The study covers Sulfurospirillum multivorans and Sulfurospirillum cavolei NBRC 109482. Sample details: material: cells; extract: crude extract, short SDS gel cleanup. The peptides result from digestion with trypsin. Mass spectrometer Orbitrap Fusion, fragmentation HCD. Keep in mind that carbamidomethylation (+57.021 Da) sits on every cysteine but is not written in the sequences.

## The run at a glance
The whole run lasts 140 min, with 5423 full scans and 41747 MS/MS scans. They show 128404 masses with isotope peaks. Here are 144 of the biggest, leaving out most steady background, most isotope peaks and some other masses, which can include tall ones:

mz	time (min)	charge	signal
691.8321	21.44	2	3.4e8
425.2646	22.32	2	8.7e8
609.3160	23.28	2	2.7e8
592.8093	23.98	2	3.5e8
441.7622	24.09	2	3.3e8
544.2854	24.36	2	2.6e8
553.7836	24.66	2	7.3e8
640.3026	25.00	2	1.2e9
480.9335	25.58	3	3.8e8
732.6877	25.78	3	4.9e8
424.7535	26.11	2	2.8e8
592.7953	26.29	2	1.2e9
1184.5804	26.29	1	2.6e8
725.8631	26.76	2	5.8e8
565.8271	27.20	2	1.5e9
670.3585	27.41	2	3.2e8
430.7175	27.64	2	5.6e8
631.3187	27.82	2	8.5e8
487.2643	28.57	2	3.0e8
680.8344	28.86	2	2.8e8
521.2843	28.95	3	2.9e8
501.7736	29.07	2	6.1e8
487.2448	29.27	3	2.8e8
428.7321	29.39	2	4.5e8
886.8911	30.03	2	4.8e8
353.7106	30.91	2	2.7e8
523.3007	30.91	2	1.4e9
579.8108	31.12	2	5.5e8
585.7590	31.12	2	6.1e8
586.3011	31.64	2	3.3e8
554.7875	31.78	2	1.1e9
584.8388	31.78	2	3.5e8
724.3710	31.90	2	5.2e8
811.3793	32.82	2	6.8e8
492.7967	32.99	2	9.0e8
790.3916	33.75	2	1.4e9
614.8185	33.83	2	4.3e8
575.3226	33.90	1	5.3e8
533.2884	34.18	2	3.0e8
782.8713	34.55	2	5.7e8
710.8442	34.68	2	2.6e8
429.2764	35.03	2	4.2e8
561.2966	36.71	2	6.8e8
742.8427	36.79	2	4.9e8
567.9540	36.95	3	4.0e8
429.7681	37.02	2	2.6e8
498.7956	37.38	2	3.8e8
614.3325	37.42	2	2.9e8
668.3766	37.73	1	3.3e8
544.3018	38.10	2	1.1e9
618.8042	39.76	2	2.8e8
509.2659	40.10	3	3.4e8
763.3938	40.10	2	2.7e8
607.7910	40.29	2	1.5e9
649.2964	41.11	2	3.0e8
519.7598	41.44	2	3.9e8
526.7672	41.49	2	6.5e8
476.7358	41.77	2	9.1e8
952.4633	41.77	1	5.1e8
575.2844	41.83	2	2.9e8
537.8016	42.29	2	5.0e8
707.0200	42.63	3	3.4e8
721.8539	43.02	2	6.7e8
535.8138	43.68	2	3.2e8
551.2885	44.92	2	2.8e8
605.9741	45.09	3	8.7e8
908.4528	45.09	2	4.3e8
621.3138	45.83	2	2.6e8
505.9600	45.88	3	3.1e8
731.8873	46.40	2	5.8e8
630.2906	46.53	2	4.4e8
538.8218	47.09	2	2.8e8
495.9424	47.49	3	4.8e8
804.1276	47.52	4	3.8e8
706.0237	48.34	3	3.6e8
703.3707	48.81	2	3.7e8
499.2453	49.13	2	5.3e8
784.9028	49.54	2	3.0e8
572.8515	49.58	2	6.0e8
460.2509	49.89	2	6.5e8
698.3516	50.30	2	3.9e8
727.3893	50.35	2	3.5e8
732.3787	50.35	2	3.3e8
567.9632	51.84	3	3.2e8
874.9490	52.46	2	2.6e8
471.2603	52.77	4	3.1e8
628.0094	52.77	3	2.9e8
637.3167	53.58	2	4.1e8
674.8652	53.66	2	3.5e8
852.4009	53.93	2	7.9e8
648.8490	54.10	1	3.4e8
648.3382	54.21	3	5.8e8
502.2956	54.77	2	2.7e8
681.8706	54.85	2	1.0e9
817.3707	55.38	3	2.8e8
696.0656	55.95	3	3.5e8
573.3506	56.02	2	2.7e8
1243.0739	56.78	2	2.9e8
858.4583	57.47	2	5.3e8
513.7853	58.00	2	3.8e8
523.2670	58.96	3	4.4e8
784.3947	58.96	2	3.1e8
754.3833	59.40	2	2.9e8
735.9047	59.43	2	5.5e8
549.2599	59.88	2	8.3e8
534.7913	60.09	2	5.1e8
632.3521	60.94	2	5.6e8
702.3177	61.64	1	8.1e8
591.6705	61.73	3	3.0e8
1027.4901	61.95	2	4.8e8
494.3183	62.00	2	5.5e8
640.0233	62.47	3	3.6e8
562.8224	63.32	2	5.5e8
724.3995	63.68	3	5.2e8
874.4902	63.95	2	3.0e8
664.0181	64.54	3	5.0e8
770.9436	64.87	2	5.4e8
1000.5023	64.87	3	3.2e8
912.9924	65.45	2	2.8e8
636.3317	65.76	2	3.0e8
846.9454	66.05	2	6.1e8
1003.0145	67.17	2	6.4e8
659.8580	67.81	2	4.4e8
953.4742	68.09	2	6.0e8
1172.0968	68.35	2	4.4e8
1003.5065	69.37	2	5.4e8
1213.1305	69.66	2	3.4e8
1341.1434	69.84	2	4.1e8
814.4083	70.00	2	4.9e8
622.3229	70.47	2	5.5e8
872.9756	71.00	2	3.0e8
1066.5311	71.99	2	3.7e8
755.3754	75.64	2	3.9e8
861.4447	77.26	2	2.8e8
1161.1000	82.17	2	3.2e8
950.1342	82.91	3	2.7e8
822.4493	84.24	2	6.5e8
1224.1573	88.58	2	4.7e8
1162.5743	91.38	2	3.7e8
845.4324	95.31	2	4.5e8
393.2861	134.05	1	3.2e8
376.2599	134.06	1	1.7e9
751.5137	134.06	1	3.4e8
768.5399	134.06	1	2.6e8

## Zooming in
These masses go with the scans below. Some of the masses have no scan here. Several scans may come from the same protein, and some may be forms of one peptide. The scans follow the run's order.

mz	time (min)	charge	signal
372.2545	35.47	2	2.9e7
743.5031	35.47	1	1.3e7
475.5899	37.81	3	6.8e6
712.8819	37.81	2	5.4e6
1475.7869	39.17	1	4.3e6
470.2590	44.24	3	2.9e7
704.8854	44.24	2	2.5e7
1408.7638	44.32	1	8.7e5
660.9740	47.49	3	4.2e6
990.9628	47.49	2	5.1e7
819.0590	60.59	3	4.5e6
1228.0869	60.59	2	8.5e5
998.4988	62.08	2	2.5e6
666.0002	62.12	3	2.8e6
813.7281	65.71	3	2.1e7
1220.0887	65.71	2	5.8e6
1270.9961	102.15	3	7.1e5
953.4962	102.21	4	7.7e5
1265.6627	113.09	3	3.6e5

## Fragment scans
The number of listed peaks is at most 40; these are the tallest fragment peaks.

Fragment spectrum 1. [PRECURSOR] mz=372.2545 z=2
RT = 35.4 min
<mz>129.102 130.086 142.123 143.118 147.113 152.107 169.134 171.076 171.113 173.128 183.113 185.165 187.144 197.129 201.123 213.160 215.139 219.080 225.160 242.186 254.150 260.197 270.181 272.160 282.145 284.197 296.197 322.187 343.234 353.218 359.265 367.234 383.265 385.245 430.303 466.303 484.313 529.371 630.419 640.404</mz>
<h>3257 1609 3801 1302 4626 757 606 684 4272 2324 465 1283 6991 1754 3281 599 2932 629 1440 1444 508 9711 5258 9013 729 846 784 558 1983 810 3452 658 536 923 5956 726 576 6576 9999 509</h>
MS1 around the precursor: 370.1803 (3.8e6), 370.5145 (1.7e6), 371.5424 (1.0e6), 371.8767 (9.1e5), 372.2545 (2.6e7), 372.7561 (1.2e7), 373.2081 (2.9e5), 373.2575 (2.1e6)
Putative peptide: ITVAVLK (99%)
Labelled peaks: {"129.102": "y1-H2O+", "130.086": "y1-NH3+", "143.118": "int(VA-CO)", "147.113": "y1+", "171.113": "int(VA)", "173.128": "int(TV-CO)", "183.113": "int(TV-H2O)", "185.165": "int(VL-CO)", "187.144": "a2+", "197.129": "b2-H2O+", "201.123": "int(TV)", "213.160": "int(VL)", "215.139": "b2+", "242.186": "y2-H2O+", "254.150": "int(TVA-H2O)", "260.197": "y2+", "270.181": "int(VAV)", "272.160": "int(TVA)", "284.197": "int(AVL)", "296.197": "b3-H2O+", "359.265": "y3+", "367.234": "b4-H2O+", "383.265": "int(VAVL)", "385.245": "b4+", "430.303": "y4+", "466.303": "b5-H2O+", "484.313": "b5+", "529.371": "y5+", "630.419": "y6+"}

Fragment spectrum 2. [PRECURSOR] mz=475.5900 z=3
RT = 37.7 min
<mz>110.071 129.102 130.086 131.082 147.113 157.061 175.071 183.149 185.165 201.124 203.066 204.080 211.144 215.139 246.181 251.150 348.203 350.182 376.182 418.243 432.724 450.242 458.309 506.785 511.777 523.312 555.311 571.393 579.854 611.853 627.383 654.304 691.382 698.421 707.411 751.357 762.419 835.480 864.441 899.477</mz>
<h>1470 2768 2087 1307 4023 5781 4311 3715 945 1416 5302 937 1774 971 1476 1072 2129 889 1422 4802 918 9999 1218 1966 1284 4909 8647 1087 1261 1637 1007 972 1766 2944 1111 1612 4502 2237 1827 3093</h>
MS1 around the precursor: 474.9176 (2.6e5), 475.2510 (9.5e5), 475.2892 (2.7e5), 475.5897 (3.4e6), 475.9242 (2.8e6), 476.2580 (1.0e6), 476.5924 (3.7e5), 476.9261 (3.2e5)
Putative peptide: SDIPLHANAM(ox)LVK (99%)
Labelled peaks: {"110.071": "immonium H", "129.102": "y1-H2O+", "130.086": "y1-NH3+", "147.113": "y1+", "175.071": "a2+", "183.149": "int(IP-CO)", "203.066": "b2+", "211.144": "int(IP)", "246.181": "y2+", "251.150": "int(LH)", "348.203": "int(PLH)", "418.243": "y8-CH4SO++", "450.242": "y8++", "506.785": "y9++", "523.312": "y10-CH4SO++", "555.311": "y10++", "579.854": "y11-CH4SO++", "611.853": "y11++", "627.383": "y6-CH4SO+", "691.382": "y6+", "698.421": "y7-CH4SO+", "762.419": "y7+", "835.480": "y8-CH4SO+", "899.477": "y8+"}

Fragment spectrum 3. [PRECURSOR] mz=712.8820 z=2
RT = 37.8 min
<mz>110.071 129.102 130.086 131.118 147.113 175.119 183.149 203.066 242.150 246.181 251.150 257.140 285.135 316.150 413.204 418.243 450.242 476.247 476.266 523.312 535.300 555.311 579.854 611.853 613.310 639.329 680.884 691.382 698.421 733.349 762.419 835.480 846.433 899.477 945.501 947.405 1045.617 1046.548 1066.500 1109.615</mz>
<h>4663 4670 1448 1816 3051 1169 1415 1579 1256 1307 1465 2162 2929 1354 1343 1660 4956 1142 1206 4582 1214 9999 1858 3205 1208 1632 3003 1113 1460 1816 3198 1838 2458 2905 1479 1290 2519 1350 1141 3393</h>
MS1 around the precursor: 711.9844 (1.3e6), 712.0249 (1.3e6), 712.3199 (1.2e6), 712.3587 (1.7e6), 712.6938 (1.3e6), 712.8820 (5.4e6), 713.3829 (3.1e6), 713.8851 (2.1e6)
The same neutral mass as scan 2, in a different charge state and at about the same time. The peaks in common include that scan's y1+, y2+, y6+, y7+, y8+, y8++, y10++ and y11++.
Putative peptide: SDIPLHANAM(ox)LVK (99%)
Labelled peaks: {"110.071": "immonium H", "129.102": "y1-H2O+", "130.086": "y1-NH3+", "147.113": "y1+", "203.066": "b2+", "246.181": "y2+", "251.150": "int(LH)", "316.150": "b3+", "413.204": "b4+", "418.243": "y8-CH4SO++", "450.242": "y8++", "523.312": "y10-CH4SO++", "555.311": "y10++", "579.854": "y11-CH4SO++", "611.853": "y11++", "680.884": "prec-CH4SO++", "691.382": "y6+", "698.421": "y7-CH4SO+", "762.419": "y7+", "835.480": "y8-CH4SO+", "899.477": "y8+", "1045.617": "y10-CH4SO+", "1066.500": "b10+", "1109.615": "y10+"}

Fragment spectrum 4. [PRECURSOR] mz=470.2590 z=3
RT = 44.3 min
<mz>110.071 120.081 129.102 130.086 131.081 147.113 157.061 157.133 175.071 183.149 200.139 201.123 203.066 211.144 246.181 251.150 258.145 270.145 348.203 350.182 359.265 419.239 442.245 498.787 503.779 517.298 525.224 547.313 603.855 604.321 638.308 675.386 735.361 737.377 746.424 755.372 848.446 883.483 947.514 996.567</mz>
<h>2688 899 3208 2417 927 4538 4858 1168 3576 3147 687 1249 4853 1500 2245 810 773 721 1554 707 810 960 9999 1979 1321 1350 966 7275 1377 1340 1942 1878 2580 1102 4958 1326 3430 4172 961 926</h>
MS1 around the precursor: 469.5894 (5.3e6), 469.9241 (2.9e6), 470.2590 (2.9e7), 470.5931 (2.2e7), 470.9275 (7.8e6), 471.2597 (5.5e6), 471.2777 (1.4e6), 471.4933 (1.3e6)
Relative to scan 2, the neutral mass is about 15.99 Da lighter. Recurring here: that scan's b2+, y1+ and y2+. Shifted by that mass, divided by the ion's charge: that scan's y6+ to 675.386, y7+ to 746.424, y8+ to 883.483, y8++ to 442.245, y9++ to 498.787.
Putative peptide: SDIPLHANAMLVK (99%)
Labelled peaks: {"110.071": "immonium H", "129.102": "y1-H2O+", "130.086": "y1-NH3+", "147.113": "y1+", "175.071": "a2+", "183.149": "int(IP-CO)", "203.066": "b2+", "211.144": "int(IP)", "246.181": "y2+", "251.150": "int(LH)", "348.203": "int(PLH)", "359.265": "y3+", "419.239": "int(PLHA)", "442.245": "y8++", "498.787": "y9++", "547.313": "y10++", "603.855": "y11++", "604.321": "int(PLHANA)", "675.386": "y6+", "746.424": "y7+", "883.483": "y8+", "996.567": "y9+"}

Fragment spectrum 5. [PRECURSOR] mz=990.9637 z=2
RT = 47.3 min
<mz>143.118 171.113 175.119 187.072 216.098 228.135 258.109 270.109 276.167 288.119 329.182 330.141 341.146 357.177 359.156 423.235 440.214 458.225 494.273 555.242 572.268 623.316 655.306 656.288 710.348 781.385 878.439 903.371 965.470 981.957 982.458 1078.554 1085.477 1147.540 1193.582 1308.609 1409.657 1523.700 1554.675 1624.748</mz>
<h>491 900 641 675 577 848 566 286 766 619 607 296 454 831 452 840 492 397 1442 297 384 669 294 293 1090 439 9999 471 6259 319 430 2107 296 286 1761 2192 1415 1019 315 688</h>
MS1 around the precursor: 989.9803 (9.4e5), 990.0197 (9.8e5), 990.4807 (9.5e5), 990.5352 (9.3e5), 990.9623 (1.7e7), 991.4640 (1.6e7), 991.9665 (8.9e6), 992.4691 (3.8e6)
Putative peptide: VAGETNTDDLSPASEAFTR (99%)
Labelled peaks: {"143.118": "a2+", "171.113": "b2+", "175.119": "y1+", "187.072": "int(GE)", "216.098": "int(TN)", "228.135": "b3+", "258.109": "int(AGE)", "270.109": "int(GET-H2O)", "276.167": "y2+", "288.119": "int(GET)", "329.182": "a4+", "357.177": "b4+", "359.156": "int(AGET)", "423.235": "y3+", "440.214": "b5-H2O+", "458.225": "b5+", "494.273": "y4+", "555.242": "b6-NH3+", "572.268": "b6+", "623.316": "y5+", "655.306": "b7-H2O+", "656.288": "b7-NH3+", "710.348": "y6+", "781.385": "y7+", "878.439": "y8+", "903.371": "b9+", "965.470": "y9+", "981.957": "prec-H2O++", "982.458": "prec-NH3++", "1078.554": "y10+", "1085.477": "b11-H2O+", "1193.582": "y11+", "1308.609": "y12+", "1409.657": "y13+", "1523.700": "y14+", "1624.748": "y15+"}

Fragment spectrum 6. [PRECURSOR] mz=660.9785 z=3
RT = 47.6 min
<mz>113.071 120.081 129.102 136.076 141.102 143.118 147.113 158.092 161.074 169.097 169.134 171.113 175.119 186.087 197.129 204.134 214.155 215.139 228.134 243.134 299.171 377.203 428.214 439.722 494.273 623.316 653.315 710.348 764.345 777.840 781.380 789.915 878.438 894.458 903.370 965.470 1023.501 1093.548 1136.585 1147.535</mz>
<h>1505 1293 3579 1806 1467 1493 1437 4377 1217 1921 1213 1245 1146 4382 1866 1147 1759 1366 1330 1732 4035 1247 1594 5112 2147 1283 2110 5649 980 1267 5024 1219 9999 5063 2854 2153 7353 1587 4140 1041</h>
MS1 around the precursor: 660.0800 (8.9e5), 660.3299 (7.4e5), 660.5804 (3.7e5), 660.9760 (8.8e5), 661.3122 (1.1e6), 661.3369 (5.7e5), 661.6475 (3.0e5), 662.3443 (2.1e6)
Same neutral mass as scan 5, at another charge and at about the same time. Shared peaks include that scan's b9+, y1+, y4+, y5+, y6+, y7+, y8+ and y9+.
Putative peptide: VAGETNTDDLSPASEAFTR (99%)
Labelled peaks: {"120.081": "immonium F", "141.102": "int(PA-CO)", "143.118": "a2+", "158.092": "y1-NH3+", "169.097": "int(PA)", "171.113": "b2+", "175.119": "y1+", "228.134": "b3+", "439.722": "y8++", "494.273": "y4+", "623.316": "y5+", "710.348": "y6+", "781.380": "y7+", "878.438": "y8+", "903.370": "b9+", "965.470": "y9+"}
Another precursor seems to contribute: NALEIQFETEK, charge 2, m/z 661.34; its peaks: y1+ 147.113, b2+ 186.087, b3+ 299.171, y3+ 377.203, b4+ 428.214, y5+ 653.315, y7+ 894.458, y8+ 1023.501, y9+ 1136.585

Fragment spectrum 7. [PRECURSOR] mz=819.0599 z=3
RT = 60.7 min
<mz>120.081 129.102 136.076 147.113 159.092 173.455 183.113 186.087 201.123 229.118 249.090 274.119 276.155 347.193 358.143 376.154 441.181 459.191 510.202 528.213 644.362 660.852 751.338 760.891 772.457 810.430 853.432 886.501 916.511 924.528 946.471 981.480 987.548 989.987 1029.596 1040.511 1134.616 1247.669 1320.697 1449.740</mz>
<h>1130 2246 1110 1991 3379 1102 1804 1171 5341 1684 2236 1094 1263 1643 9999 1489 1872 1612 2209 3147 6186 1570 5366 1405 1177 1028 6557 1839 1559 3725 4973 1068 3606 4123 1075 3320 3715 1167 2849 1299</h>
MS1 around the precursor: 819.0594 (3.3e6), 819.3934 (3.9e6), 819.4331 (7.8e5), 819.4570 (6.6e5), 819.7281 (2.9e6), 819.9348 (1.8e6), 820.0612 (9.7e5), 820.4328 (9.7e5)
Putative peptide: EVM(ox)TSWANAEWFTNKPSLAEK (99%)
Labelled peaks: {"120.081": "immonium F", "129.102": "y1-H2O+", "147.113": "y1+", "159.092": "immonium W", "186.087": "int(AN)", "201.123": "a2+", "229.118": "b2+", "249.090": "int(M(ox)T)", "274.119": "int(SW)", "276.155": "y2+", "347.193": "y3+", "358.143": "b3-H2O+", "376.154": "b3+", "459.191": "b4-H2O+", "644.362": "y6+", "660.852": "y11++", "760.891": "y13++", "772.457": "y7+", "853.432": "y15++", "886.501": "y8+", "946.471": "y16++", "981.480": "y17-NH3++", "987.548": "y9+", "989.987": "y17++", "1040.511": "y18++", "1134.616": "y10+", "1320.697": "y11+", "1449.740": "y12+"}

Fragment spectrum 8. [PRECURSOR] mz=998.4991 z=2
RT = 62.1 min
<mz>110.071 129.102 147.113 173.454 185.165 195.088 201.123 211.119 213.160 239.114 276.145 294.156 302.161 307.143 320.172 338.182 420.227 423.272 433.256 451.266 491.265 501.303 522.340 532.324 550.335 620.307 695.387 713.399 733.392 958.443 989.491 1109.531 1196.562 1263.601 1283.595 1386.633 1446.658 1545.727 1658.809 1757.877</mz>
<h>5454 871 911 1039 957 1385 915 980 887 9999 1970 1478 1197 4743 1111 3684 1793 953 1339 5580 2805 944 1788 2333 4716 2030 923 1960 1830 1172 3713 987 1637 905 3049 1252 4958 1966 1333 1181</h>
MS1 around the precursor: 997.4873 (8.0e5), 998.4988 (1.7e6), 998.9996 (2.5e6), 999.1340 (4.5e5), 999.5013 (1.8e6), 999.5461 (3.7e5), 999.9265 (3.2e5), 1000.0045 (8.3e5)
Putative peptide: HTVLVYSSFNDIEALCK (99%)
Labelled peaks: {"110.071": "immonium H", "129.102": "y1-H2O+", "147.113": "y1+", "185.165": "int(VL-CO)", "201.123": "int(TV)", "211.119": "a2+", "213.160": "int(VL)", "239.114": "b2+", "307.143": "y2+", "320.172": "b3-H2O+", "338.182": "b3+", "420.227": "y3+", "423.272": "a4+", "433.256": "b4-H2O+", "451.266": "b4+", "491.265": "y4+", "522.340": "a5+", "532.324": "b5-H2O+", "550.335": "b5+", "620.307": "y5+", "695.387": "b6-H2O+", "713.399": "b6+", "733.392": "y6+", "989.491": "prec-H2O++", "1109.531": "y9+", "1196.562": "y10+", "1263.601": "b11+", "1283.595": "y11+", "1446.658": "y12+", "1545.727": "y13+", "1658.809": "y14+", "1757.877": "y15+"}

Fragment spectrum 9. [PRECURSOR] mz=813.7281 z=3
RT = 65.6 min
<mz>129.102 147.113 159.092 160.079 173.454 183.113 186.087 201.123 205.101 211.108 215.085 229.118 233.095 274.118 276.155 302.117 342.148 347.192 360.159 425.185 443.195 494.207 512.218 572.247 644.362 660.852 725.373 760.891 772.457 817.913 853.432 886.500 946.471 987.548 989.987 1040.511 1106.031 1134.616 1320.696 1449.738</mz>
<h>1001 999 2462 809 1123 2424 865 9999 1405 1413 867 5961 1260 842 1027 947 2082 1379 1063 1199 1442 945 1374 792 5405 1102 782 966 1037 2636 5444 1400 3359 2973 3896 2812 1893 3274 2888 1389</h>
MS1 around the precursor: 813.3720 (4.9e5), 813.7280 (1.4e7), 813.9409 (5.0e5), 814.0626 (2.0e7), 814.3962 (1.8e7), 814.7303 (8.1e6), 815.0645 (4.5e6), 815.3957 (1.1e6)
Compared with scan 7, the neutral mass is about 16.00 Da lighter. Recurring here: that scan's y11+, y11++, y12+, y13++, y15++, y16++, y17++ and y18++. Shifted by that mass: scan 7's b3+ to 360.159.
Putative peptide: EVMTSWANAEWFTNKPSLAEK (99%)
Labelled peaks: {"129.102": "y1-H2O+", "147.113": "y1+", "159.092": "immonium W", "186.087": "int(AN)", "201.123": "a2+", "205.101": "int(MT-CO)", "211.108": "b2-H2O+", "215.085": "int(MT-H2O)", "229.118": "b2+", "233.095": "int(MT)", "274.118": "int(SW)", "276.155": "y2+", "342.148": "b3-H2O+", "347.192": "y3+", "360.159": "b3+", "443.195": "b4-H2O+", "644.362": "y6+", "660.852": "y11++", "725.373": "y12++", "760.891": "y13++", "772.457": "y7+", "817.913": "y14++", "853.432": "y15++", "886.500": "y8+", "946.471": "y16++", "987.548": "y9+", "989.987": "y17++", "1040.511": "y18++", "1106.031": "y19++", "1134.616": "y10+", "1320.696": "y11+", "1449.738": "y12+"}

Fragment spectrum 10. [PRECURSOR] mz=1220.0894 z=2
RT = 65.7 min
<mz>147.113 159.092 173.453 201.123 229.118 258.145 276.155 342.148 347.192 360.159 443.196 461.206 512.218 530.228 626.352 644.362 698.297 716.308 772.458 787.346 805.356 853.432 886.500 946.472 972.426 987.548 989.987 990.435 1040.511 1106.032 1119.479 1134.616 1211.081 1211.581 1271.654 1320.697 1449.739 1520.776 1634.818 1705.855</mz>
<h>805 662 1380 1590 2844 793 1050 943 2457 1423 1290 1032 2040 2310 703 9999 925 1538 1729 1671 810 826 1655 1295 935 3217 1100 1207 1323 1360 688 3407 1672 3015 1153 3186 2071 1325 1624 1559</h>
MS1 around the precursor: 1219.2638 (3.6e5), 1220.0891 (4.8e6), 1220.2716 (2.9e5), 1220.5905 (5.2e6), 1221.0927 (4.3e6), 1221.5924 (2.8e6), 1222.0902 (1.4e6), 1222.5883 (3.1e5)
The same neutral mass as scan 9, in a different charge state and at about the same time. The peaks in common include scan 9's y10+, y11+, y12+, y15++, y16++, y17++, y18++ and y19++.
Putative peptide: EVMTSWANAEWFTNKPSLAEK (99%)
Labelled peaks: {"147.113": "y1+", "159.092": "immonium W", "201.123": "a2+", "229.118": "b2+", "258.145": "y2-H2O+", "276.155": "y2+", "342.148": "b3-H2O+", "347.192": "y3+", "360.159": "b3+", "443.196": "b4-H2O+", "461.206": "b4+", "530.228": "b5-H2O+", "626.352": "y6-H2O+", "644.362": "y6+", "716.308": "b6-H2O+", "772.458": "y7+", "787.346": "b7-H2O+", "805.356": "b7+", "853.432": "y15++", "886.500": "y8+", "946.472": "y16++", "972.426": "b9-H2O+", "987.548": "y9+", "989.987": "y17++", "990.435": "b9+", "1040.511": "y18++", "1106.032": "y19++", "1119.479": "b10+", "1134.616": "y10+", "1211.081": "prec-H2O++", "1211.581": "prec-NH3++", "1320.697": "y11+", "1449.739": "y12+", "1520.776": "y13+", "1634.818": "y14+", "1705.855": "y15+"}

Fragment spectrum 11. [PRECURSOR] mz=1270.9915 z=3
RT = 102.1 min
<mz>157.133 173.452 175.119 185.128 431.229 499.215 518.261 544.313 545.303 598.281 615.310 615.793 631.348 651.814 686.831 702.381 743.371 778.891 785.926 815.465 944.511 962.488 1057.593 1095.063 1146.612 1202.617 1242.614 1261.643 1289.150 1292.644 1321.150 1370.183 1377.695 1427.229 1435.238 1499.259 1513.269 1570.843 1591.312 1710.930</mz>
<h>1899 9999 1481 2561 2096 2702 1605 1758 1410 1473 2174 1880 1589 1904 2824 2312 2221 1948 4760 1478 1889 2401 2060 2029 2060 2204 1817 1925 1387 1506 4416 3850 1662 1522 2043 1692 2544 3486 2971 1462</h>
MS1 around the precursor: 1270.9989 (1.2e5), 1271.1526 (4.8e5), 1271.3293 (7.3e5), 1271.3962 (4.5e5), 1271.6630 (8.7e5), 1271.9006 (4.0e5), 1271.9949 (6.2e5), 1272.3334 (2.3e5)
Putative peptide: AISPVYAIELLGTM(ox)FGGYNVQPLVDALSSKDEAVAR (90%)
Labelled peaks: {"157.133": "a2+", "175.119": "y1+", "185.128": "b2+", "431.229": "int(PVYA)", "544.313": "int(PVYAI)", "545.303": "y5+", "631.348": "b6+", "702.381": "b7+", "785.926": "y15++", "815.465": "b8+", "944.511": "b9+", "962.488": "y9+", "1057.593": "b10+", "1095.063": "y21++", "1146.612": "y11+", "1261.643": "y12+", "1289.150": "y25-CH4SO++", "1292.644": "y24++", "1321.150": "y25++", "1377.695": "y26++", "1570.843": "y15+"}

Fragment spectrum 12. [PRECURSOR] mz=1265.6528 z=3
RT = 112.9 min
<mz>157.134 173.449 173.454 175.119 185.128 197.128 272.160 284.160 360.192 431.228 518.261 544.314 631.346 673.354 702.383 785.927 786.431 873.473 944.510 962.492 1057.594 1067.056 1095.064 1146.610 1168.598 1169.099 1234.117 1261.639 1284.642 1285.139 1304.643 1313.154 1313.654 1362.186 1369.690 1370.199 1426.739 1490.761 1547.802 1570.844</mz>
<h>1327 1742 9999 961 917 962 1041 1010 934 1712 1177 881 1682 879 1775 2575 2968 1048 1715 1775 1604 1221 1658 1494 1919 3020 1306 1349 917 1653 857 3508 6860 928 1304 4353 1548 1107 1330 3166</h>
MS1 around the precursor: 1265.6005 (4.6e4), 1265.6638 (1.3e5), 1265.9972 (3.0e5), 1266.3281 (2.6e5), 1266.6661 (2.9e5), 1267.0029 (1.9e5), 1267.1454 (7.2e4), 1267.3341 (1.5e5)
Against scan 11, the neutral mass is about 16.02 Da lighter. The peaks in common include that scan's b10+, y1+, y9+, y11+, y12+, y15+, y15++ and y21++. Shifted by that mass, divided by the ion's charge: scan 11's y24++ to 1284.642, y25++ to 1313.154, y26++ to 1369.690.
Putative peptide: AISPVYAIELLGTMFGGYNVQPLVDALSSKDEAVAR (90%)
Labelled peaks: {"157.134": "a2+", "175.119": "y1+", "185.128": "b2+", "197.128": "int(PV)", "272.160": "b3+", "284.160": "int(SPV)", "360.192": "int(PVY)", "431.228": "int(PVYA)", "544.314": "int(PVYAI)", "631.346": "b6+", "673.354": "int(PVYAIE)", "702.383": "b7+", "785.927": "y15++", "786.431": "y15++ iso1", "944.510": "b9+", "962.492": "y9+", "1057.594": "b10+", "1095.064": "y21++", "1146.610": "y11+", "1168.598": "y22++", "1169.099": "y22++ iso1", "1234.117": "y23++", "1261.639": "y12+", "1284.642": "y24++", "1285.139": "y24++ iso1", "1304.643": "y25-NH3++", "1313.154": "y25++", "1313.654": "y25++ iso1", "1369.690": "y26++", "1490.761": "y28++", "1570.844": "y15+"}

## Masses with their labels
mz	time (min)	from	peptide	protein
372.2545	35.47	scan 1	ITVAVLK	acnB
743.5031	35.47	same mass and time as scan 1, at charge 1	ITVAVLK	acnB
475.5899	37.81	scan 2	SDIPLHANAM(ox)LVK	acnB
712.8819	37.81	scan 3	SDIPLHANAM(ox)LVK	acnB
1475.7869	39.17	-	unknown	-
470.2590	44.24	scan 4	SDIPLHANAMLVK	acnB
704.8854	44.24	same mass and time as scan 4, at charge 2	SDIPLHANAMLVK	acnB
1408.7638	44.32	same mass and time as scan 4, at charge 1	SDIPLHANAMLVK	acnB
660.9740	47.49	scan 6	VAGETNTDDLSPASEAFTR	acnB
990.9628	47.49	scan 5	VAGETNTDDLSPASEAFTR	acnB
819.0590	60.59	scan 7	EVM(ox)TSWANAEWFTNKPSLAEK	acnB
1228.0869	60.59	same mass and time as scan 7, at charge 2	EVM(ox)TSWANAEWFTNKPSLAEK	acnB
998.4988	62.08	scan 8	HTVLVYSSFNDIEALCK	acnB
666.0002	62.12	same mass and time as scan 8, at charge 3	HTVLVYSSFNDIEALCK	acnB
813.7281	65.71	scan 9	EVMTSWANAEWFTNKPSLAEK	acnB
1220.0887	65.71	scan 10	EVMTSWANAEWFTNKPSLAEK	acnB
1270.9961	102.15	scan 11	AISPVYAIELLGTM(ox)FGGYNVQPLVDALSSKDEAVAR	acnB
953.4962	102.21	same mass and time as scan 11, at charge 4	AISPVYAIELLGTM(ox)FGGYNVQPLVDALSSKDEAVAR	acnB
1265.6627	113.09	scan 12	AISPVYAIELLGTMFGGYNVQPLVDALSSKDEAVAR	acnB

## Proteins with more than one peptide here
- Scans 1, 2, 3, 4, 5, 6, 7, 8, 9, 10, 11 and 12: 6 peptides of Aconitate hydratase B (acnB, A0AA86AM91). These scans cover residues 81-116, 124-140 and 147-206 of its 852 residues.